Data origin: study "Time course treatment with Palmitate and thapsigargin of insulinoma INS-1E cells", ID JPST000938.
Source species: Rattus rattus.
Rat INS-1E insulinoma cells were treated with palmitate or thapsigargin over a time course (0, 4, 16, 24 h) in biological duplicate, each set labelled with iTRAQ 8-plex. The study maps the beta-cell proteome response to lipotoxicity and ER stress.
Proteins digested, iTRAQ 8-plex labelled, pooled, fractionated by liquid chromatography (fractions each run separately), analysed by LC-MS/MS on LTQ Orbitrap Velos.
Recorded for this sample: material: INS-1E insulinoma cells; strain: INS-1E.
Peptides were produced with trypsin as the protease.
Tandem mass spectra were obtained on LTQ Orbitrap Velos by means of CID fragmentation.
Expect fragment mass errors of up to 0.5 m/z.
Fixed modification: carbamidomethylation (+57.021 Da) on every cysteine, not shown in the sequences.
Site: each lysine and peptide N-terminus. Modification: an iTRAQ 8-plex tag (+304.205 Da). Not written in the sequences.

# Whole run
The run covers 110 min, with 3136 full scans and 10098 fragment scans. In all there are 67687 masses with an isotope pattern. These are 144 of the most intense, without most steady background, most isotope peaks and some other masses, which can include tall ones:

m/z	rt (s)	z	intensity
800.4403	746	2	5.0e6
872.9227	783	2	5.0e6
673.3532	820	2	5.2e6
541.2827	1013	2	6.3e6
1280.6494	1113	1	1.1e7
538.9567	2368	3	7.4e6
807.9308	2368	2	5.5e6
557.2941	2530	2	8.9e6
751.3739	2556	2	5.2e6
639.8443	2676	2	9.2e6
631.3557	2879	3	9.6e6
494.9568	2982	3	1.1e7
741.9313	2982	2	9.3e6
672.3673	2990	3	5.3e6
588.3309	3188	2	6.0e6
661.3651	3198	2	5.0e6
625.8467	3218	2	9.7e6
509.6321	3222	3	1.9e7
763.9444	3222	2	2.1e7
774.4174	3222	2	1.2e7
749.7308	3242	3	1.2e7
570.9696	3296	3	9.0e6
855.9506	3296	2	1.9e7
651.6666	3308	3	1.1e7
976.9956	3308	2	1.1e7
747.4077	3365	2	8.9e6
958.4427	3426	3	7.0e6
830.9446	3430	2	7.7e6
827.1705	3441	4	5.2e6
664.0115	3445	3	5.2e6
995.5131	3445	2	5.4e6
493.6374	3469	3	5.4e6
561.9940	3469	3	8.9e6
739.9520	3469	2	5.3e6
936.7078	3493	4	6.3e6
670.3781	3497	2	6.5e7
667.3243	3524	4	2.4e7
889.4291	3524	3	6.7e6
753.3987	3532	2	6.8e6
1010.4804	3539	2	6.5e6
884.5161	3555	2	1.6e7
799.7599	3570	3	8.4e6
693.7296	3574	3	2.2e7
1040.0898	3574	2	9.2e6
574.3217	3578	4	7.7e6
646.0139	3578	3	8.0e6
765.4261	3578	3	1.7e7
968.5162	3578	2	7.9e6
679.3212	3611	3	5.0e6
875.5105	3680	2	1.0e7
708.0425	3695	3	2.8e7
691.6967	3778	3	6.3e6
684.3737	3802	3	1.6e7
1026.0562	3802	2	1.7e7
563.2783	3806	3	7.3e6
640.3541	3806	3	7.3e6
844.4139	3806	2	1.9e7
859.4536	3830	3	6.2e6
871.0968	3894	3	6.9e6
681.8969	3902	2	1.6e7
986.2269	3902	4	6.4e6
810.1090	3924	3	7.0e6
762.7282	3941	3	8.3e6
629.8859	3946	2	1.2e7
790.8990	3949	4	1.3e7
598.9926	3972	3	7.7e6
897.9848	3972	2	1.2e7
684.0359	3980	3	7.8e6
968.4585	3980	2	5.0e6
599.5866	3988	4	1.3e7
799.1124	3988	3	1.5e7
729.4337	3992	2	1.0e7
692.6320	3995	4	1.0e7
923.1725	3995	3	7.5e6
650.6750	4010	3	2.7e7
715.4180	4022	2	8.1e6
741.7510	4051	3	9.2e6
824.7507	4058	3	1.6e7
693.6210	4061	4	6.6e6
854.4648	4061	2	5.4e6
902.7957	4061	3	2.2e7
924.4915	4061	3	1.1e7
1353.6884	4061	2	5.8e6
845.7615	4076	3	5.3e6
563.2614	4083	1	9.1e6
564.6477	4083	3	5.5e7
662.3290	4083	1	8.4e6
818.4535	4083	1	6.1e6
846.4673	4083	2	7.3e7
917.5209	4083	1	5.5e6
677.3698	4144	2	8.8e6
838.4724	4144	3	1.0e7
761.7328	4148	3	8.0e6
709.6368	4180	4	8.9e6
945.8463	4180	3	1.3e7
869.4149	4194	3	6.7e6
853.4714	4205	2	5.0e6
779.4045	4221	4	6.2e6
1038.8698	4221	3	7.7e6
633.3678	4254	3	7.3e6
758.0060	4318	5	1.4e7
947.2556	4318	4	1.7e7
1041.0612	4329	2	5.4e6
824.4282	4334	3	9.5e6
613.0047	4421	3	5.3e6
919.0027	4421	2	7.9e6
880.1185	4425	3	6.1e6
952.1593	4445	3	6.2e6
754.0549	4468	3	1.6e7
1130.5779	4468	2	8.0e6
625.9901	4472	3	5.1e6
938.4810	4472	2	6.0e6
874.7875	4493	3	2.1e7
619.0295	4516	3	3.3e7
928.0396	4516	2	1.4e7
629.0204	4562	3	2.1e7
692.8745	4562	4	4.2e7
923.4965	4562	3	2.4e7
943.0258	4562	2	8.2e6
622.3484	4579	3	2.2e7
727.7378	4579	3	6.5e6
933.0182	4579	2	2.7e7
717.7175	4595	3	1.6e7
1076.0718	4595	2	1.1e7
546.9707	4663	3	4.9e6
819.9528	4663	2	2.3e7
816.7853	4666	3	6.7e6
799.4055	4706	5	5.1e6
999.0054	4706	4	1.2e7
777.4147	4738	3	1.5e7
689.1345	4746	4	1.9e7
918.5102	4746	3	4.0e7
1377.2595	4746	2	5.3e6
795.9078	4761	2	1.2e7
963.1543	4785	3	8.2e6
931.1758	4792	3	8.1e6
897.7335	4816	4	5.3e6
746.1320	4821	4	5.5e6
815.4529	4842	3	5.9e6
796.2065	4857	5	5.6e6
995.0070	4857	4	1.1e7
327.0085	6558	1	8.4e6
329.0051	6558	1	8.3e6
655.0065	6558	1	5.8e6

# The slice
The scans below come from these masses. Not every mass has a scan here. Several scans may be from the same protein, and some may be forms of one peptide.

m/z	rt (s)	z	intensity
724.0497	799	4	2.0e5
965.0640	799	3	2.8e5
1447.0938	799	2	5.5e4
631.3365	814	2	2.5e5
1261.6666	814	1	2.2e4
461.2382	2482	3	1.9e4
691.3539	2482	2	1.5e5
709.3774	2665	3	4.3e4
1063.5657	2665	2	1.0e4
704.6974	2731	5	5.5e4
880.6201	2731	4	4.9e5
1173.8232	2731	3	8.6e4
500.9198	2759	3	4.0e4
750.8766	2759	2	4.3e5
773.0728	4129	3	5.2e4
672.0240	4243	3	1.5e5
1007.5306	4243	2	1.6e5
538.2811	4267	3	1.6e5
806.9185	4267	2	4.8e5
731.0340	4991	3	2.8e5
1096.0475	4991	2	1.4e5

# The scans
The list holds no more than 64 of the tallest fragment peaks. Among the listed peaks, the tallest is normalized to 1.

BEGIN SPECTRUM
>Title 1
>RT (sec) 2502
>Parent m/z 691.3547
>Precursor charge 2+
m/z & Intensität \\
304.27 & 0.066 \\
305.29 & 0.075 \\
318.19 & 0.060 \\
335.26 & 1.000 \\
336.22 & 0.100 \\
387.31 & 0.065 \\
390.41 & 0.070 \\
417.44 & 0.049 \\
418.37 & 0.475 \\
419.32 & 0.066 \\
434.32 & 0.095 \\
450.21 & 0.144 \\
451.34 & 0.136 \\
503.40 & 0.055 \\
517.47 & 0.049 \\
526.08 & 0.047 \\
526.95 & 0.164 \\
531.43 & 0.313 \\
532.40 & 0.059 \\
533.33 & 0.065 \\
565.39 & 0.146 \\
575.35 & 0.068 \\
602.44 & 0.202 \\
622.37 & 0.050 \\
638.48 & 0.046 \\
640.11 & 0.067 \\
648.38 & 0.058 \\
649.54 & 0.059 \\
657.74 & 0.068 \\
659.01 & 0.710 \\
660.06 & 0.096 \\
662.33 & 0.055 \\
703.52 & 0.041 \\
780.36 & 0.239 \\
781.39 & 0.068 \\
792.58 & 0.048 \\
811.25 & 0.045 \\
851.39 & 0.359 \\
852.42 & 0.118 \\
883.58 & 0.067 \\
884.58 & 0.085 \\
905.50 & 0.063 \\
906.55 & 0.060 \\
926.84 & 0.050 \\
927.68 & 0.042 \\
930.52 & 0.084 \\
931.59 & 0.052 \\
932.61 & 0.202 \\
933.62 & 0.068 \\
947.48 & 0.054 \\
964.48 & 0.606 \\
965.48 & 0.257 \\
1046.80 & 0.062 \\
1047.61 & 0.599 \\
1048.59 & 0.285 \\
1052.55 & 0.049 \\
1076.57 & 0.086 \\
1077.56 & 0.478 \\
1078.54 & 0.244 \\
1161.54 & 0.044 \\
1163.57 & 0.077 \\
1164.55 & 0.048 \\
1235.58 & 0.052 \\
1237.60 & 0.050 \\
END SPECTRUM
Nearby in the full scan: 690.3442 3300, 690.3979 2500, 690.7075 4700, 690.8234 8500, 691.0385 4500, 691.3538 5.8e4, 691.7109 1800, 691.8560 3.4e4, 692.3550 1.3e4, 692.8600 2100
Assignments:
| m/z | ion |
|---|---|
| 318.19 | y2-NH3 |
| 335.26 | y2 |
| 390.41 | a1 |
| 418.37 | b1 |
| 419.32 | b1 iso1 |
| 450.21 | y3 |
| 503.40 | a2 |
| 531.43 | b2 |
| 532.40 | b2 iso1 |
| 565.39 | y4 |
| 602.44 | b3 |
| 622.37 | y5 |
| 662.33 | y6-NH3 |
| 703.52 | b4 |
| 780.36 | y7 |
| 781.39 | y7 iso1 |
| 851.39 | y8 |
| 852.42 | y8 iso1 |
| 932.61 | b7 |
| 933.62 | b7 iso1 |
| 947.48 | y9-NH3 |
| 964.48 | y9 |
| 965.48 | y9 iso1 |
| 1047.61 | b8 |
| 1048.59 | b8 iso1 |
Rank 1: LLATGGDDCR
Conf.: 99%
Close rivals: none
Protein: Katanin p80 WD40 repeat-containing subunit B1 (Katnb1, A0A0G2JX20, Rattus norvegicus)

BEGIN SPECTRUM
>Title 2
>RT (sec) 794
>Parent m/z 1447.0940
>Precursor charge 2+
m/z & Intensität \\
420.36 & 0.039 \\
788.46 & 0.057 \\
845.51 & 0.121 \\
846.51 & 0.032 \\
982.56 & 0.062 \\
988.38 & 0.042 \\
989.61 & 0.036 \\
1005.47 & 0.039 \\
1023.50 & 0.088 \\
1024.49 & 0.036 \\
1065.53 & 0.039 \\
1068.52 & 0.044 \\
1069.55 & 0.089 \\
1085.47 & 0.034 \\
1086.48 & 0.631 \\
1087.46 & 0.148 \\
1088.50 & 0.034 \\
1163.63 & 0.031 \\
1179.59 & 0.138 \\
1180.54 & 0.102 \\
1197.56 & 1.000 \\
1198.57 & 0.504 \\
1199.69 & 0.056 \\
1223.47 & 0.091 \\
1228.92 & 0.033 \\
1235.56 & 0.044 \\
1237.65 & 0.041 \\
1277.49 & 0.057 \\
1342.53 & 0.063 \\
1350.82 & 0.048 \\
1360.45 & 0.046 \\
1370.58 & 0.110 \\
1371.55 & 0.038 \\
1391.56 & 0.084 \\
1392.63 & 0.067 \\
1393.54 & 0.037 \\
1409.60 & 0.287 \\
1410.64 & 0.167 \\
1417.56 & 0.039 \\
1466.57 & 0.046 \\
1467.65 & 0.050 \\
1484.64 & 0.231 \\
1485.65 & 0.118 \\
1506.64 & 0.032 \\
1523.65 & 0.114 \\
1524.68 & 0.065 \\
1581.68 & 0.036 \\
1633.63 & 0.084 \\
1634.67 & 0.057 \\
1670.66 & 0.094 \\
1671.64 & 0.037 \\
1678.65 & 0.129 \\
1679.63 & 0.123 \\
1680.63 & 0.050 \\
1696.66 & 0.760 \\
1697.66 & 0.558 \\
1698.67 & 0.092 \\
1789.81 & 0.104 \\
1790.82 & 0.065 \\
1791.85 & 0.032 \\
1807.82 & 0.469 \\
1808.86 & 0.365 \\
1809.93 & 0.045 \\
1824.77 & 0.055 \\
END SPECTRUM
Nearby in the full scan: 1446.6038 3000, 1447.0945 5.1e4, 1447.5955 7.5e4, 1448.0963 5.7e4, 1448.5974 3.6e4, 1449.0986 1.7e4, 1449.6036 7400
Assignments:
| m/z | ion |
|---|---|
| 420.36 | b1 |
| 788.46 | y7 |
| 845.51 | y8 |
| 846.51 | y8 iso1 |
| 982.56 | y9 |
| 1068.52 | b7-H2O |
| 1069.55 | y10 |
| 1086.48 | b7 |
| 1087.46 | b7 iso1 |
| 1179.59 | y12-H2O |
| 1197.56 | y12 |
| 1198.57 | y12 iso1 |
| 1223.47 | b8 |
| 1237.65 | y23 2+ |
| 1342.53 | a9 |
| 1370.58 | b9 |
| 1371.55 | b9 iso1 |
| 1391.56 | y14-H2O |
| 1409.60 | y14 |
| 1410.64 | y14 iso1 |
| 1466.57 | b10-H2O |
| 1467.65 | b10-NH3 |
| 1484.64 | b10 |
| 1485.65 | b10 iso1 |
| 1506.64 | y15-NH3 |
| 1523.65 | y15 |
| 1524.68 | y15 iso1 |
| 1581.68 | b11 |
| 1670.66 | y16 |
| 1671.64 | y16 iso1 |
| 1678.65 | b12-H2O |
| 1696.66 | b12 |
| 1697.66 | b12 iso1 |
| 1789.81 | y17-H2O |
| 1807.82 | y17 |
| 1808.86 | y17 iso1 |
| 1824.77 | b14 |
Rank 1: DCSSCGDHFNPDGASHGGPQDTDR
Conf.: 99%
Close rivals: none
Protein: Copper chaperone for superoxide dismutase (Ccs, Q9JK72, Rattus norvegicus)

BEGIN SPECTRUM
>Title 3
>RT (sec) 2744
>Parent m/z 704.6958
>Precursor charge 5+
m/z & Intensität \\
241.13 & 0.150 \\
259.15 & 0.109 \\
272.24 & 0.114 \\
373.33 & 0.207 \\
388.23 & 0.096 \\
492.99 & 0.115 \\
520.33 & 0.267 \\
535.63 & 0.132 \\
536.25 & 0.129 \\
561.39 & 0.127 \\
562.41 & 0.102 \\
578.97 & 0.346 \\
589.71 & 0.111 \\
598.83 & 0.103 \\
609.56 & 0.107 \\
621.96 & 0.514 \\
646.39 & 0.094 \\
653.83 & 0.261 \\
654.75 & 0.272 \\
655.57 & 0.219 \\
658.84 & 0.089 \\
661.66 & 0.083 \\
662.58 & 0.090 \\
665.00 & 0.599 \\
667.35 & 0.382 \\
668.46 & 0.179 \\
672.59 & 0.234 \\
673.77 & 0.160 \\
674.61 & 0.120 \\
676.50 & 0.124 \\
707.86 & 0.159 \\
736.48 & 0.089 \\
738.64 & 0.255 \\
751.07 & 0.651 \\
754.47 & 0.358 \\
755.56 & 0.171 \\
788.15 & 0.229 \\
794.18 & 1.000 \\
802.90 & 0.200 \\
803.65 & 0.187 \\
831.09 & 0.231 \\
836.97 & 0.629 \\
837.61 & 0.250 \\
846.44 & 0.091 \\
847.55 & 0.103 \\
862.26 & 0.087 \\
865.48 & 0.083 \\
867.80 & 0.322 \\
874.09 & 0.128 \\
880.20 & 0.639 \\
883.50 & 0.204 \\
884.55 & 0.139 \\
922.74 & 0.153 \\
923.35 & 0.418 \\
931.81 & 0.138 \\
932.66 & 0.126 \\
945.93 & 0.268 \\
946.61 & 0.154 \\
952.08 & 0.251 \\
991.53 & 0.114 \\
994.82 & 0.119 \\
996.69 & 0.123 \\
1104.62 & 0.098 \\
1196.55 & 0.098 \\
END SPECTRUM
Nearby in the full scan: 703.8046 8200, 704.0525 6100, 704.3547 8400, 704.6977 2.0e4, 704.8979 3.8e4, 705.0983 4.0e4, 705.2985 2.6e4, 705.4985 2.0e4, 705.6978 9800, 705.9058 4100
Assignments:
| m/z | ion |
|---|---|
| 272.24 | y2 |
| 373.33 | y3 |
| 520.33 | y4 |
| 609.56 | b7 2+ |
| 621.96 | b12 3+ |
| 662.58 | a3 |
| 665.00 | b13 3+ |
| 667.35 | y5 |
| 668.46 | y5 iso1 |
| 736.48 | y6-H2O |
| 738.64 | b9 2+ |
| 751.07 | b15 3+ |
| 754.47 | y6 |
| 755.56 | y6 iso1 |
| 836.97 | b17 3+ |
| 865.48 | y7-H2O |
| 867.80 | b11 2+ |
| 883.50 | y7 |
| 884.55 | y7 iso1 |
| 996.69 | b13 2+ |
Rank 1: TRQHCTEEEEEEEEEEEEESFM[+15.9949]TPR
Conf.: 99%
Close rivals: none
Protein: Protein phosphatase 4, regulatory subunit 2 (Ppp4r2, D4A8H5, Rattus norvegicus)

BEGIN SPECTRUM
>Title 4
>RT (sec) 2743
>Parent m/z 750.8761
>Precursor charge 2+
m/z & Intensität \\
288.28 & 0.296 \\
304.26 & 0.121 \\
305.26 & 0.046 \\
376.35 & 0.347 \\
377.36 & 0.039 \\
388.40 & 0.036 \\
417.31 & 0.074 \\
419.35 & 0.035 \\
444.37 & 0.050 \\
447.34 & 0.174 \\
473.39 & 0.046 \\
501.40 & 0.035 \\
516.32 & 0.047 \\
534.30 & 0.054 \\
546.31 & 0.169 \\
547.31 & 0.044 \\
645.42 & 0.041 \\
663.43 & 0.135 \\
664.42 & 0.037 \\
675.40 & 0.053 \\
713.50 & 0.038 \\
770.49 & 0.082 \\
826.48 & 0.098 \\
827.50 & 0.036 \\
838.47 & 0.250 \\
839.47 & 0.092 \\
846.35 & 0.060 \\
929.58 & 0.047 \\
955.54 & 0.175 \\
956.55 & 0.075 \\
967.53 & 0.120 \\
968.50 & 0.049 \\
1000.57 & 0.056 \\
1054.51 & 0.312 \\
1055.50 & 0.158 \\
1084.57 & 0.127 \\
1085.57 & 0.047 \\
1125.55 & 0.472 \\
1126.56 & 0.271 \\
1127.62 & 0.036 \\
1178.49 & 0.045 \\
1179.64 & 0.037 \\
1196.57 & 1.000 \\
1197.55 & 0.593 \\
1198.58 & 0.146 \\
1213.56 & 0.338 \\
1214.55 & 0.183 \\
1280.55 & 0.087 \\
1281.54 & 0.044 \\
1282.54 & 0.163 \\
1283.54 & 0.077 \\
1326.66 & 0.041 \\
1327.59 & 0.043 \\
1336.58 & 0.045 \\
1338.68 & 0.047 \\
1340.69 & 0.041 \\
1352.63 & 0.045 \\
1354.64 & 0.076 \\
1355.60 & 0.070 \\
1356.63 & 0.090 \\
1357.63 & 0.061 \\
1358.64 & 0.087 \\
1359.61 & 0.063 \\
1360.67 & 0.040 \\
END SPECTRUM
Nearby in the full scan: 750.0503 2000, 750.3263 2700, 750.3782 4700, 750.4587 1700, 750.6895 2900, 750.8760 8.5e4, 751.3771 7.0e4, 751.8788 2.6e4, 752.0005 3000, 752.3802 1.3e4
Assignments:
| m/z | ion |
|---|---|
| 288.28 | y2 |
| 376.35 | b1 |
| 377.36 | b1 iso1 |
| 417.31 | y3 |
| 419.35 | a2 |
| 447.34 | b2 |
| 516.32 | b3-H2O |
| 534.30 | b3 |
| 546.31 | y4 |
| 547.31 | y4 iso1 |
| 645.42 | b4-H2O |
| 663.43 | b4 |
| 664.42 | b4 iso1 |
| 675.40 | y5 |
| 826.48 | b5 |
| 827.50 | b5 iso1 |
| 838.47 | y6 |
| 839.47 | y6 iso1 |
| 955.54 | b6 |
| 956.55 | b6 iso1 |
| 967.53 | y7 |
| 968.50 | y7 iso1 |
| 1054.51 | y8 |
| 1055.50 | y8 iso1 |
| 1084.57 | b7 |
| 1085.57 | b7 iso1 |
| 1125.55 | y9 |
| 1126.56 | y9 iso1 |
| 1213.56 | b8 |
| 1214.55 | b8 iso1 |
| 1326.66 | b9 |
Rank 1: AASEYEEEIR
Conf.: 99%
Close rivals: none
Protein: Sarcolemmal membrane-associated protein (Slmap, P0C219, Rattus norvegicus)

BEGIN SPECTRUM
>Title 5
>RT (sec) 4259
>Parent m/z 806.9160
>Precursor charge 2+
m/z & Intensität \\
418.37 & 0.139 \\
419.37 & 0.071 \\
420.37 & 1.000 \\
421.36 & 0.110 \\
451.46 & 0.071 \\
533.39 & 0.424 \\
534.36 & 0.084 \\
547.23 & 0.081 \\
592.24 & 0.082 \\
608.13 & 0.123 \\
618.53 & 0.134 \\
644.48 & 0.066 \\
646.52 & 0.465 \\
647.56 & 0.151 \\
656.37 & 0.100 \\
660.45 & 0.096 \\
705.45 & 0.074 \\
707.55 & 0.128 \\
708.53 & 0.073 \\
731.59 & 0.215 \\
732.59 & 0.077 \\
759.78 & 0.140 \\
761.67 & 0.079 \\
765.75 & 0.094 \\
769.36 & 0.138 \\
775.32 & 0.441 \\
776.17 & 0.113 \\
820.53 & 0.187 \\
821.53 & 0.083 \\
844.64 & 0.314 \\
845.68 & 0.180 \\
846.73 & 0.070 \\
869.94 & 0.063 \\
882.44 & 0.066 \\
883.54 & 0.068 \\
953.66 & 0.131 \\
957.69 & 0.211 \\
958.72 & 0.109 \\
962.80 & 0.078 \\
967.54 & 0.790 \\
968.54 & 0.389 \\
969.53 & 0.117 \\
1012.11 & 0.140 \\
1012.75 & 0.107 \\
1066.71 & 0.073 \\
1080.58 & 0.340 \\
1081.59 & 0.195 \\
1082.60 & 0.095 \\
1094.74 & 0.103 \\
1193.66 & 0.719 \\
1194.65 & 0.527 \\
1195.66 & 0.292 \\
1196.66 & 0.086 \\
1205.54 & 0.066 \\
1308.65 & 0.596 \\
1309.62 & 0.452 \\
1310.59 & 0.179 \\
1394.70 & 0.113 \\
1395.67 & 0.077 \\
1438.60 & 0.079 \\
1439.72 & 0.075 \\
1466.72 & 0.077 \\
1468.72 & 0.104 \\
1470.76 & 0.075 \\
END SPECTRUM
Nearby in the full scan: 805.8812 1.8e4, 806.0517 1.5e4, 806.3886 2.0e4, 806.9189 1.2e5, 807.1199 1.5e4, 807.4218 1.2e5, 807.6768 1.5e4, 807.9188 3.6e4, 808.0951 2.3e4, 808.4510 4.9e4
Assignments:
| m/z | ion |
|---|---|
| 418.37 | y3 |
| 420.37 | b1 |
| 421.36 | b1 iso1 |
| 533.39 | b2 |
| 534.36 | b2 iso1 |
| 547.23 | y4 |
| 618.53 | a3 |
| 646.52 | b3 |
| 647.56 | b3 iso1 |
| 660.45 | y5 |
| 820.53 | y6 |
| 821.53 | y6 iso1 |
| 953.66 | b5 |
| 967.54 | y7 |
| 968.54 | y7 iso1 |
| 1066.71 | b6 |
| 1080.58 | y8 |
| 1081.59 | y8 iso1 |
| 1193.66 | y9 |
| 1194.65 | y9 iso1 |
Rank 1: DLIFCLENER
Conf.: 99%
Close rivals: none
Protein: TATA-box binding protein associated factor 4 (Taf4, A0A0G2K849, Rattus norvegicus)

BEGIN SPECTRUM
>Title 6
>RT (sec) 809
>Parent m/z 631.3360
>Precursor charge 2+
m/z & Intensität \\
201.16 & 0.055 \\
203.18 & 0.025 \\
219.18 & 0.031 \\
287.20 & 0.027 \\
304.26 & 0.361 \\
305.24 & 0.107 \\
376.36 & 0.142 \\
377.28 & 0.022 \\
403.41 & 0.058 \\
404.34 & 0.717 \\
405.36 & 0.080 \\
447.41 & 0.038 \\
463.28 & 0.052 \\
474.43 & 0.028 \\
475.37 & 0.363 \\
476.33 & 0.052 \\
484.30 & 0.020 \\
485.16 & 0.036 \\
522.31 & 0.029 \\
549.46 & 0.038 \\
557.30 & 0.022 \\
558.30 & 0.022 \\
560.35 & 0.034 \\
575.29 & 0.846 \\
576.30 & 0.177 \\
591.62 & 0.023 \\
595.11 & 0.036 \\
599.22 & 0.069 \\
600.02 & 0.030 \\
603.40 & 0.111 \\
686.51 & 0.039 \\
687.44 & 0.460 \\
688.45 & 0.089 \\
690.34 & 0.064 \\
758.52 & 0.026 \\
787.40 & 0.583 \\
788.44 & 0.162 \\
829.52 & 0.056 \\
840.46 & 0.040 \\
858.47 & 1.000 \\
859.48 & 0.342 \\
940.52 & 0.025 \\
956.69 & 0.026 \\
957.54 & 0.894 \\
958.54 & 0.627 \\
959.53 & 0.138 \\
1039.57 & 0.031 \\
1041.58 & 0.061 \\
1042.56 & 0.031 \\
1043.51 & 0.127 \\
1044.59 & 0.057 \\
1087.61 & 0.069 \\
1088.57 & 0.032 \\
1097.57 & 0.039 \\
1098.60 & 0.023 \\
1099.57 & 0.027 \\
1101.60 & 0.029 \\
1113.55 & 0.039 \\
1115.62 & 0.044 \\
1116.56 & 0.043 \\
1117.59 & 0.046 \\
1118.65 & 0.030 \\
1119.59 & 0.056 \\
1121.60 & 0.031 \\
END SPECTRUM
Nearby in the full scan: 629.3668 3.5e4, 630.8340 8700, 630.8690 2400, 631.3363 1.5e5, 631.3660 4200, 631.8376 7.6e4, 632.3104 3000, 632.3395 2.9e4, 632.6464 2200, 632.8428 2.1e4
Assignments:
| m/z | ion |
|---|---|
| 287.20 | y2-NH3 |
| 304.26 | y2 |
| 376.36 | a1 |
| 404.34 | b1 |
| 405.36 | b1 iso1 |
| 447.41 | a2 |
| 475.37 | b2 |
| 476.33 | b2 iso1 |
| 557.30 | y5-H2O |
| 558.30 | y5-NH3 |
| 575.29 | y5 |
| 576.30 | y5 iso1 |
| 687.44 | b4 |
| 688.45 | b4 iso1 |
| 690.34 | y6 |
| 758.52 | b5 |
| 787.40 | y7 |
| 788.44 | y7 iso1 |
| 829.52 | b6 |
| 840.46 | y8-H2O |
| 858.47 | y8 |
| 859.48 | y8 iso1 |
| 940.52 | b7-H2O |
| 1087.61 | b8 |
| 1088.57 | b8 iso1 |
Rank 1: VAPDAAEER
Conf.: 99%
Close rivals: none
Protein: NOP9 nucleolar protein (Nop9, D3ZKI9, Rattus norvegicus)

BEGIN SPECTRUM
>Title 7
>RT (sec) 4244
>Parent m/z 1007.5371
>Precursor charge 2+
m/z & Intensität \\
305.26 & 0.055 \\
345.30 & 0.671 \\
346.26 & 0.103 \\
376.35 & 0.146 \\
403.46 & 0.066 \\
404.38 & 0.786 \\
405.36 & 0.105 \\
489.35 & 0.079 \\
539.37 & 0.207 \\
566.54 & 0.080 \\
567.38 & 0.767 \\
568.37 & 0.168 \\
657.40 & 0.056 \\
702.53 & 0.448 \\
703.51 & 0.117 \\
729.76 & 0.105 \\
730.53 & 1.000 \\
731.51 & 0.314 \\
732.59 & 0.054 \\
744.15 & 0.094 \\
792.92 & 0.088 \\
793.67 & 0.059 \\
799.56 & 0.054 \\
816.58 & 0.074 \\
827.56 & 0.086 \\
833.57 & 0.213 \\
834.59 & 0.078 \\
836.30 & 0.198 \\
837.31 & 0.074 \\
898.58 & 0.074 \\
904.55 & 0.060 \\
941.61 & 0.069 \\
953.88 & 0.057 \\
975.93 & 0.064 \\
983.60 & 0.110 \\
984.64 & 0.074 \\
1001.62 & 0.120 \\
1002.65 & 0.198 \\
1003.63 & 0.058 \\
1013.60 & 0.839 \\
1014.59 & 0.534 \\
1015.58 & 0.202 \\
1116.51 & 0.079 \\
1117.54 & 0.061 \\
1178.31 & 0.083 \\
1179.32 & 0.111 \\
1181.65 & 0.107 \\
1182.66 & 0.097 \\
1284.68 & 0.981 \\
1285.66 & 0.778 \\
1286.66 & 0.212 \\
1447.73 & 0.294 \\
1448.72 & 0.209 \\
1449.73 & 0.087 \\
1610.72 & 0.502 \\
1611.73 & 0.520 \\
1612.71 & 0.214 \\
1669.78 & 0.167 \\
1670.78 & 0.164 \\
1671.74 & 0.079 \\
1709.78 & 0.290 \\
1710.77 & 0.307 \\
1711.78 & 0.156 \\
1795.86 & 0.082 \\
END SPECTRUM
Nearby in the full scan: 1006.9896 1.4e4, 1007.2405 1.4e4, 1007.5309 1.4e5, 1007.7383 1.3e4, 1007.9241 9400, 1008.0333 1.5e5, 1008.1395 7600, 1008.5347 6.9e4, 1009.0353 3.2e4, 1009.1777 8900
Assignments:
| m/z | ion |
|---|---|
| 345.30 | y3 |
| 376.35 | a1 |
| 404.38 | b1 |
| 405.36 | b1 iso1 |
| 539.37 | a2 |
| 567.38 | b2 |
| 568.37 | b2 iso1 |
| 702.53 | a3 |
| 730.53 | b3 |
| 731.51 | b3 iso1 |
| 799.56 | a4 |
| 816.58 | y7-NH3 |
| 827.56 | b4 |
| 833.57 | y7 |
| 834.59 | y7 iso1 |
| 898.58 | b5 |
| 904.55 | y8 |
| 983.60 | y9-H2O |
| 1001.62 | y9 |
| 1013.60 | b6 |
| 1014.59 | b6 iso1 |
| 1116.51 | y10 |
| 1117.54 | y10 iso1 |
| 1181.65 | b8 |
| 1182.66 | b8 iso1 |
| 1284.68 | y12 |
| 1285.66 | y12 iso1 |
| 1447.73 | y13 |
| 1448.72 | y13 iso1 |
| 1610.72 | y14 |
| 1611.73 | y14 iso1 |
| 1669.78 | b12 |
| 1670.78 | b12 iso1 |
Rank 1: VYYPADPAPYIDGIR
Conf.: 90%
Close rivals: none
Protein: Calpain-7 (Capn7, Q499T5, Rattus norvegicus)

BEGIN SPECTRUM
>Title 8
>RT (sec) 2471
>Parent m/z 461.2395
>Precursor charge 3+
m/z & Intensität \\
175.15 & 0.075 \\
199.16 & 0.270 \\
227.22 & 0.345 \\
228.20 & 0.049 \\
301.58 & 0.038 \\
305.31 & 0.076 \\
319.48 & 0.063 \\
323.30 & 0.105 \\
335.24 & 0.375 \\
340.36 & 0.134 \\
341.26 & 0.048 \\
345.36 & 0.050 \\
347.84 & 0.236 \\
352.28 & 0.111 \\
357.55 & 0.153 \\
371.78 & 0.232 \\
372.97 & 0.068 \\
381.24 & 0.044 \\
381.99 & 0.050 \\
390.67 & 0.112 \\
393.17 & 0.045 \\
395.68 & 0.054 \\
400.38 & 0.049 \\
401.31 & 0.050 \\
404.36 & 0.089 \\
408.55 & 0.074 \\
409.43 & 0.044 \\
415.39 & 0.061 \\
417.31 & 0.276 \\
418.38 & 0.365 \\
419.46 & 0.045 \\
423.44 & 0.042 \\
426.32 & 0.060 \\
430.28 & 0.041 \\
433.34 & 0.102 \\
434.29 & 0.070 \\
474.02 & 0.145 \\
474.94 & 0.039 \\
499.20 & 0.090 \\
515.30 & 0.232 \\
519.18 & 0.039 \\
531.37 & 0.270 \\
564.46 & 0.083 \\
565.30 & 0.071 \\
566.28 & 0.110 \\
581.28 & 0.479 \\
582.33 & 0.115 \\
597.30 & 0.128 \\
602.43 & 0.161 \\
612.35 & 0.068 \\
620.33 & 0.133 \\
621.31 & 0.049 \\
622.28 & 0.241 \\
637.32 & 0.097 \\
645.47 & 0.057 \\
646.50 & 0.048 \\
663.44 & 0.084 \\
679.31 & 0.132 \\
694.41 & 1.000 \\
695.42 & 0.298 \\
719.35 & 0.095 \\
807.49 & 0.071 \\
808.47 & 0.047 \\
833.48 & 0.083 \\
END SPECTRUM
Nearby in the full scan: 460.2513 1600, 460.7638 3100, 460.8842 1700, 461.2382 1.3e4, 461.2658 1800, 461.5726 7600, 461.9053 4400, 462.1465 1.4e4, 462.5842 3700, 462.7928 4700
Same neutral mass as scan 1, in a different charge state. Shared peaks include scan 1's b1, b2, b3, y2 and y5.
Assignments:
| m/z | ion |
|---|---|
| 175.15 | y1 |
| 335.24 | y2 |
| 340.36 | y6 2+ |
| 371.78 | b5-H2O 2+ |
| 390.67 | y7 2+ |
| 417.31 | y8-H2O 2+ |
| 418.38 | b1 |
| 419.46 | b1 iso1 |
| 426.32 | y8 2+ |
| 515.30 | b8-H2O 2+ |
| 531.37 | b2 |
| 602.43 | b3 |
| 622.28 | y5 |
| 679.31 | y6 |
Rank 1: LLATGGDDCR
Conf.: 99%
Close rivals: none
Protein: Katanin p80 WD40 repeat-containing subunit B1 (Katnb1, A0A0G2JX20, Rattus norvegicus)

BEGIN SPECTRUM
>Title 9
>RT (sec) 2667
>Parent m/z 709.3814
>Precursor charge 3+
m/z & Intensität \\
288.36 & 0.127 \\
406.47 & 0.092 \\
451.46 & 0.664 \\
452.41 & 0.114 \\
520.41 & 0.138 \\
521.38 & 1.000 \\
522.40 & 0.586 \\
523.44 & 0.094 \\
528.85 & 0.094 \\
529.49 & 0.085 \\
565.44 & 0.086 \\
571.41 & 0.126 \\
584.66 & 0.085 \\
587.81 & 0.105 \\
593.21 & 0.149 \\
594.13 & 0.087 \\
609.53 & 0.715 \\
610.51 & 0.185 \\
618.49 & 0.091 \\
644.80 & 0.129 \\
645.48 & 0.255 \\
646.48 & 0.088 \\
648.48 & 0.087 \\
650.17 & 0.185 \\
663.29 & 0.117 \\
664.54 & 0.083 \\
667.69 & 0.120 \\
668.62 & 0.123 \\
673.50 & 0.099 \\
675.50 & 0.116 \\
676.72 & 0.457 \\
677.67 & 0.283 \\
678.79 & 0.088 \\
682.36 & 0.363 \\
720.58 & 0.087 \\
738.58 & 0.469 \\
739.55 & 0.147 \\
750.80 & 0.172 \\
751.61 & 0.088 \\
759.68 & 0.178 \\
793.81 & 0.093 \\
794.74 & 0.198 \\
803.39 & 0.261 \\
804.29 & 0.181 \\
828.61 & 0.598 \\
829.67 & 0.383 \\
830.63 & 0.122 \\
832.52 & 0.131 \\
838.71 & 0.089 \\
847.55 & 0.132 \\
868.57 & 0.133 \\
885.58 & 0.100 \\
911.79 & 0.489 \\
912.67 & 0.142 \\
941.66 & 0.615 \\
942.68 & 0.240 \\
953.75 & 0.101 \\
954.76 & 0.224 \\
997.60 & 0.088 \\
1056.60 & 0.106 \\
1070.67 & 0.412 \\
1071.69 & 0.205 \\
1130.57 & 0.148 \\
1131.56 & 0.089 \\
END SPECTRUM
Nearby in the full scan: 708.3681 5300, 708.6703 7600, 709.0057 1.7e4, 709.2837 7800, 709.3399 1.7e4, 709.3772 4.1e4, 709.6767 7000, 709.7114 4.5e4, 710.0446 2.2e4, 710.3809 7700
Assignments:
| m/z | ion |
|---|---|
| 451.46 | y1 |
| 452.41 | y1 iso1 |
| 521.38 | b2 |
| 528.85 | y7 2+ |
| 609.53 | y3 |
| 610.51 | y3 iso1 |
| 618.49 | b3 |
| 650.17 | y9 2+ |
| 738.58 | y4 |
| 739.55 | y4 iso1 |
| 759.68 | b11 2+ |
| 803.39 | y12 2+ or b12 2+ |
| 828.61 | b5 |
| 829.67 | b5 iso1 |
| 838.71 | b13 2+ |
| 868.57 | y5-NH3 |
| 885.58 | y5 |
| 941.66 | b6 |
| 942.68 | b6 iso1 |
| 1056.60 | y7 |
| 1070.67 | b7 |
| 1071.69 | b7 iso1 |
Rank 1: TDPPIIEGNM[+15.9949]ESAK
Conf.: 99%
Close rivals: none
Protein: Contactin-1 (Cntn1, Q63198, Rattus norvegicus)

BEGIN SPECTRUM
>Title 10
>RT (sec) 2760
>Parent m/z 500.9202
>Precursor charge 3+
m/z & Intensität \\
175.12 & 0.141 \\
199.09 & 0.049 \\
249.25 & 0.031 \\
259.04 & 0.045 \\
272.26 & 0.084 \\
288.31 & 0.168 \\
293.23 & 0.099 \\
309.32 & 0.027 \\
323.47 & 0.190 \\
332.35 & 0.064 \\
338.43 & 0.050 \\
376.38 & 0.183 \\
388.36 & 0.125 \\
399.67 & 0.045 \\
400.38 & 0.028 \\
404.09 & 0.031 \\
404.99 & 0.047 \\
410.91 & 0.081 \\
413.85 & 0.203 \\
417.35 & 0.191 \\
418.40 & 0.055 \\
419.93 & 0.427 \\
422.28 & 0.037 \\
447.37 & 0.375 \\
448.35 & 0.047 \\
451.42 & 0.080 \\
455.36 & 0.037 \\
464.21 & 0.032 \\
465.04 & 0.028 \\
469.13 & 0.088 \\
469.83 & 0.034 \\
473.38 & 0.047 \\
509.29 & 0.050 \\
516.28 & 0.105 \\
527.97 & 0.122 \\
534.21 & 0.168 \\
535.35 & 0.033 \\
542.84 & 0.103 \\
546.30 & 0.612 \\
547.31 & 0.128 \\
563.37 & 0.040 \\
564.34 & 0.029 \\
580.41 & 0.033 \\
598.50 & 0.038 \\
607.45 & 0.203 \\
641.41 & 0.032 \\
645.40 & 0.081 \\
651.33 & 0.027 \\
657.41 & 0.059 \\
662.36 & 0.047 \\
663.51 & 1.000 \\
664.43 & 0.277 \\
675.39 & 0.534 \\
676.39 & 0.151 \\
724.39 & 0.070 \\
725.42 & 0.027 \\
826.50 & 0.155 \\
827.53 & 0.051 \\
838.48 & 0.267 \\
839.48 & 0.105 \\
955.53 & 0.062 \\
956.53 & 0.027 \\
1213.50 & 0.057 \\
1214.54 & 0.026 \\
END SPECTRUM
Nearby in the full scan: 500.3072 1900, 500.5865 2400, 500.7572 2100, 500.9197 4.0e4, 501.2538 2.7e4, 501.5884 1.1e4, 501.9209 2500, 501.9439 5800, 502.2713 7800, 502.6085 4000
The same neutral mass as scan 4, in a different charge state and at about the same time. Shared peaks include scan 4's b5, b6, b8, y2, y3, y4, y5 and y6.
Assignments:
| m/z | ion |
|---|---|
| 175.12 | y1 |
| 288.31 | y2 |
| 338.43 | y5 2+ |
| 376.38 | b1 |
| 400.38 | y3-NH3 |
| 410.91 | y6-H2O 2+ |
| 413.85 | b5 2+ |
| 417.35 | y3 |
| 418.40 | y3 iso1 |
| 419.93 | y6 2+ |
| 447.37 | b2 |
| 448.35 | b2 iso1 |
| 527.97 | y8 2+ |
| 542.84 | b7 2+ |
| 546.30 | y4 |
| 547.31 | y4 iso1 |
| 563.37 | y9 2+ |
| 598.50 | b8-H2O 2+ |
| 607.45 | b8 2+ |
| 645.40 | b4-H2O |
| 657.41 | y5-H2O |
| 663.51 | b4 |
| 664.43 | b4 iso1 |
| 675.39 | y5 |
| 676.39 | y5 iso1 |
| 826.50 | b5 |
| 827.53 | b5 iso1 |
| 838.48 | y6 |
| 839.48 | y6 iso1 |
| 955.53 | b6 |
| 956.53 | b6 iso1 |
| 1213.50 | b8 |
| 1214.54 | b8 iso1 |
Rank 1: AASEYEEEIR
Conf.: 99%
Close rivals: none
Protein: Sarcolemmal membrane-associated protein (Slmap, P0C219, Rattus norvegicus)

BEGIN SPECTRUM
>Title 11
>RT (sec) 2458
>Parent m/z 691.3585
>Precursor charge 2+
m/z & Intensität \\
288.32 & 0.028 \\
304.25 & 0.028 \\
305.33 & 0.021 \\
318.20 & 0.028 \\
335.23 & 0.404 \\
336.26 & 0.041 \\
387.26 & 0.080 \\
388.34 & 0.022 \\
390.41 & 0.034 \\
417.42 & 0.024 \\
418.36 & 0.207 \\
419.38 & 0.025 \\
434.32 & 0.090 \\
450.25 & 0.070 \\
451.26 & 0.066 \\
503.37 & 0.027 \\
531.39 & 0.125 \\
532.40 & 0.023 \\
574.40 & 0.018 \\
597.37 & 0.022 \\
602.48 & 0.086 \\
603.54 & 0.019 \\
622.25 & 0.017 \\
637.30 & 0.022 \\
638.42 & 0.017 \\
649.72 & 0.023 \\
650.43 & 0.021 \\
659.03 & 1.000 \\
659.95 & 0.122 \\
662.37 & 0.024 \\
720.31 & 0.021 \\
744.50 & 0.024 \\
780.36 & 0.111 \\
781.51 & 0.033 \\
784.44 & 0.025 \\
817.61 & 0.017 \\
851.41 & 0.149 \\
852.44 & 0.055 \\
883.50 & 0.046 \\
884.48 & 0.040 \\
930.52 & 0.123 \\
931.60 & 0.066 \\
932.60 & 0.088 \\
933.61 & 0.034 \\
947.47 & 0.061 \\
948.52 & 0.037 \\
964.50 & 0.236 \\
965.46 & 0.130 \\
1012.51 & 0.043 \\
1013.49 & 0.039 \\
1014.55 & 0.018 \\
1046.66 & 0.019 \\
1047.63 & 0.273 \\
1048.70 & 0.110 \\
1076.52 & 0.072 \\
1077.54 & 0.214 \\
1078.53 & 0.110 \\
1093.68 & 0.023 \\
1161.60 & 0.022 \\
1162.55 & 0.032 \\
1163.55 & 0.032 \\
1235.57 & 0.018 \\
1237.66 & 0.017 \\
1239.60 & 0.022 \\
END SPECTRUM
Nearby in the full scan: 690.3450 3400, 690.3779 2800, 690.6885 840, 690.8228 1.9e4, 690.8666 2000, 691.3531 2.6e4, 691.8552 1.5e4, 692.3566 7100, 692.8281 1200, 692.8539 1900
The same neutral mass as scan 8, in a different charge state and at about the same time. Shared peaks include scan 8's b1, b2, b3, y2 and y5.
Assignments:
| m/z | ion |
|---|---|
| 318.20 | y2-NH3 |
| 335.23 | y2 |
| 390.41 | a1 |
| 418.36 | b1 |
| 419.38 | b1 iso1 |
| 450.25 | y3 |
| 503.37 | a2 |
| 531.39 | b2 |
| 532.40 | b2 iso1 |
| 602.48 | b3 |
| 603.54 | b3 iso1 |
| 622.25 | y5 |
| 662.37 | y6-NH3 |
| 780.36 | y7 |
| 781.51 | y7 iso1 |
| 817.61 | b6 |
| 851.41 | y8 |
| 852.44 | y8 iso1 |
| 932.60 | b7 |
| 933.61 | b7 iso1 |
| 947.47 | y9-NH3 |
| 948.52 | y9-NH3 iso1 |
| 964.50 | y9 |
| 965.46 | y9 iso1 |
| 1047.63 | b8 |
| 1048.70 | b8 iso1 |
Rank 1: LLATGGDDCR
Conf.: 90%
Close rivals: none
Protein: Katanin p80 WD40 repeat-containing subunit B1 (Katnb1, A0A0G2JX20, Rattus norvegicus)

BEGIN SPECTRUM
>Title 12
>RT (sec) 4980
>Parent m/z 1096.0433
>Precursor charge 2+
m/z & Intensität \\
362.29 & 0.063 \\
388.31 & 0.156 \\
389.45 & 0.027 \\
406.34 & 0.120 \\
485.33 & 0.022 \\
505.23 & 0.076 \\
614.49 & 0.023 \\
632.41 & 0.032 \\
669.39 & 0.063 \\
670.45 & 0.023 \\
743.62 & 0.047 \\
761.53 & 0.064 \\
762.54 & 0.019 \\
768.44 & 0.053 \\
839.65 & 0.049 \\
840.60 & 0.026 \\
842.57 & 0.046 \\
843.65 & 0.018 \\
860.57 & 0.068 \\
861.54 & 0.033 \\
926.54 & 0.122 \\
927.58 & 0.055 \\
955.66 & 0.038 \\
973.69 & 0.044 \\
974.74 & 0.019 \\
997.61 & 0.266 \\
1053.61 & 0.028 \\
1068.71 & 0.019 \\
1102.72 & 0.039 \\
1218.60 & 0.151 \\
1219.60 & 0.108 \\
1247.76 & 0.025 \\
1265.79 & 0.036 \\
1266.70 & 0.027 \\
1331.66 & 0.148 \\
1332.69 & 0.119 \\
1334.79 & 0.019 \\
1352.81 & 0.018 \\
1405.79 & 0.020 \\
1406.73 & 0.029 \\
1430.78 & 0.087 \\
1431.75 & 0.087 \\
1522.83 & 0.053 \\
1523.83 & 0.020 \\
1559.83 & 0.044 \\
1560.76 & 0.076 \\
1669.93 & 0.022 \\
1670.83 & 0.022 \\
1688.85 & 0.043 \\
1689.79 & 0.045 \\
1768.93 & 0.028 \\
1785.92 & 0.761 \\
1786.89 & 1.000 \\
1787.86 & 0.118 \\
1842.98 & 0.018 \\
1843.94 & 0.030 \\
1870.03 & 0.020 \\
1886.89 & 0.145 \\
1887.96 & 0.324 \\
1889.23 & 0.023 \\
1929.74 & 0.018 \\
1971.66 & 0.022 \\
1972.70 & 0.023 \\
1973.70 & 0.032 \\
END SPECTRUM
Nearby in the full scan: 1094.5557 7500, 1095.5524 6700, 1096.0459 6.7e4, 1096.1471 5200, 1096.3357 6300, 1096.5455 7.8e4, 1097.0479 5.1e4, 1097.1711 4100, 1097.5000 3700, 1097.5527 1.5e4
Assignments:
| m/z | ion |
|---|---|
| 406.34 | b1 |
| 485.33 | b2-H2O |
| 505.23 | y3-NH3 |
| 614.49 | b3-H2O |
| 632.41 | b3 |
| 669.39 | y4 |
| 670.45 | y4 iso1 |
| 761.53 | b4 |
| 762.54 | b4 iso1 |
| 768.44 | y5 |
| 839.65 | y6 |
| 840.60 | y6 iso1 |
| 842.57 | b5-H2O |
| 843.65 | b5-H2O iso1 |
| 860.57 | b5 |
| 861.54 | b5 iso1 |
| 926.54 | y7 |
| 927.58 | y7 iso1 |
| 955.66 | b6-H2O |
| 973.69 | b6 |
| 974.74 | b6 iso1 |
| 1102.72 | b7 |
| 1218.60 | y9 |
| 1219.60 | y9 iso1 |
| 1247.76 | b8-H2O |
| 1265.79 | b8 |
| 1266.70 | b8 iso1 |
| 1331.66 | y10 |
| 1332.69 | y10 iso1 |
| 1334.79 | b9-H2O |
| 1352.81 | b9 |
| 1405.79 | b10-H2O |
| 1406.73 | b10-NH3 |
| 1430.78 | y11 |
| 1431.75 | y11 iso1 |
| 1522.83 | b11 |
| 1523.83 | b11 iso1 |
| 1559.83 | y12 |
| 1669.93 | b12 |
| 1688.85 | y13 |
| 1689.79 | y13 iso1 |
| 1768.93 | y14-NH3 |
| 1785.92 | y14 |
| 1786.89 | y14 iso1 |
| 1870.03 | b13-H2O |
| 1887.96 | b13 |
Rank 1: TPEEVIEYSAVFW[+31.9898]ER
Conf.: 90%
Close rivals: none
Protein: SWI/SNF related, matrix associated, actin dependent regulator of chromatin, subfamily a, member 5 (Smarca5, A0A8I5ZQQ5, Rattus norvegicus)

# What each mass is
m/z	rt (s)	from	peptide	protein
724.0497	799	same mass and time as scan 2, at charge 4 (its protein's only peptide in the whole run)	DCSSCGDHFNPDGASHGGPQDTDR	Ccs (rests on one peptide)
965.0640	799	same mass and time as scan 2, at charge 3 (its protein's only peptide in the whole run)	DCSSCGDHFNPDGASHGGPQDTDR	Ccs (rests on one peptide)
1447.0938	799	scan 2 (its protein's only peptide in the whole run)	DCSSCGDHFNPDGASHGGPQDTDR	Ccs (rests on one peptide)
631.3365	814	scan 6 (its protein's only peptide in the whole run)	VAPDAAEER	Nop9 (rests on one peptide)
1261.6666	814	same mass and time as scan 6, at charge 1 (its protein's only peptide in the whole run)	VAPDAAEER	Nop9 (rests on one peptide)
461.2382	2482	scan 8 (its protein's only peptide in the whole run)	LLATGGDDCR	Katnb1 (rests on one peptide)
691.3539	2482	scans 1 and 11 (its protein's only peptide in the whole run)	LLATGGDDCR	Katnb1 (rests on one peptide)
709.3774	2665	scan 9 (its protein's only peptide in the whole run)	TDPPIIEGNM[+15.9949]ESAK	Cntn1 (rests on one peptide)
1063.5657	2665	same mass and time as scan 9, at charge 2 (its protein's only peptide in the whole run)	TDPPIIEGNM[+15.9949]ESAK	Cntn1 (rests on one peptide)
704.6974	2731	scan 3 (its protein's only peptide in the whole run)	TRQHCTEEEEEEEEEEEEESFM[+15.9949]TPR	Ppp4r2 (rests on one peptide)
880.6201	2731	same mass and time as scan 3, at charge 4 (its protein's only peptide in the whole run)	TRQHCTEEEEEEEEEEEEESFM[+15.9949]TPR	Ppp4r2 (rests on one peptide)
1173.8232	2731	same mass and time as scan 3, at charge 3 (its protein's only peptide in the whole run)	TRQHCTEEEEEEEEEEEEESFM[+15.9949]TPR	Ppp4r2 (rests on one peptide)
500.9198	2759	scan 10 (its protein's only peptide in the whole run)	AASEYEEEIR	Slmap (rests on one peptide)
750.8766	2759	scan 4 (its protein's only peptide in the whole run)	AASEYEEEIR	Slmap (rests on one peptide)
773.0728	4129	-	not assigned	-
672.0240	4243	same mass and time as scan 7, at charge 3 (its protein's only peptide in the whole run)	VYYPADPAPYIDGIR	Capn7 (rests on one peptide)
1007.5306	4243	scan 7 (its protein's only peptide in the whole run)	VYYPADPAPYIDGIR	Capn7 (rests on one peptide)
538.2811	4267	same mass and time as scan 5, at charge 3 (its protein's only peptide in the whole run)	DLIFCLENER	Taf4 (rests on one peptide)
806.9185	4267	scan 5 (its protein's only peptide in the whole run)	DLIFCLENER	Taf4 (rests on one peptide)
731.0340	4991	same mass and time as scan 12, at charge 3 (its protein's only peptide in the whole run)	TPEEVIEYSAVFW[+31.9898]ER	Smarca5 (rests on one peptide)
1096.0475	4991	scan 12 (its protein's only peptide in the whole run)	TPEEVIEYSAVFW[+31.9898]ER	Smarca5 (rests on one peptide)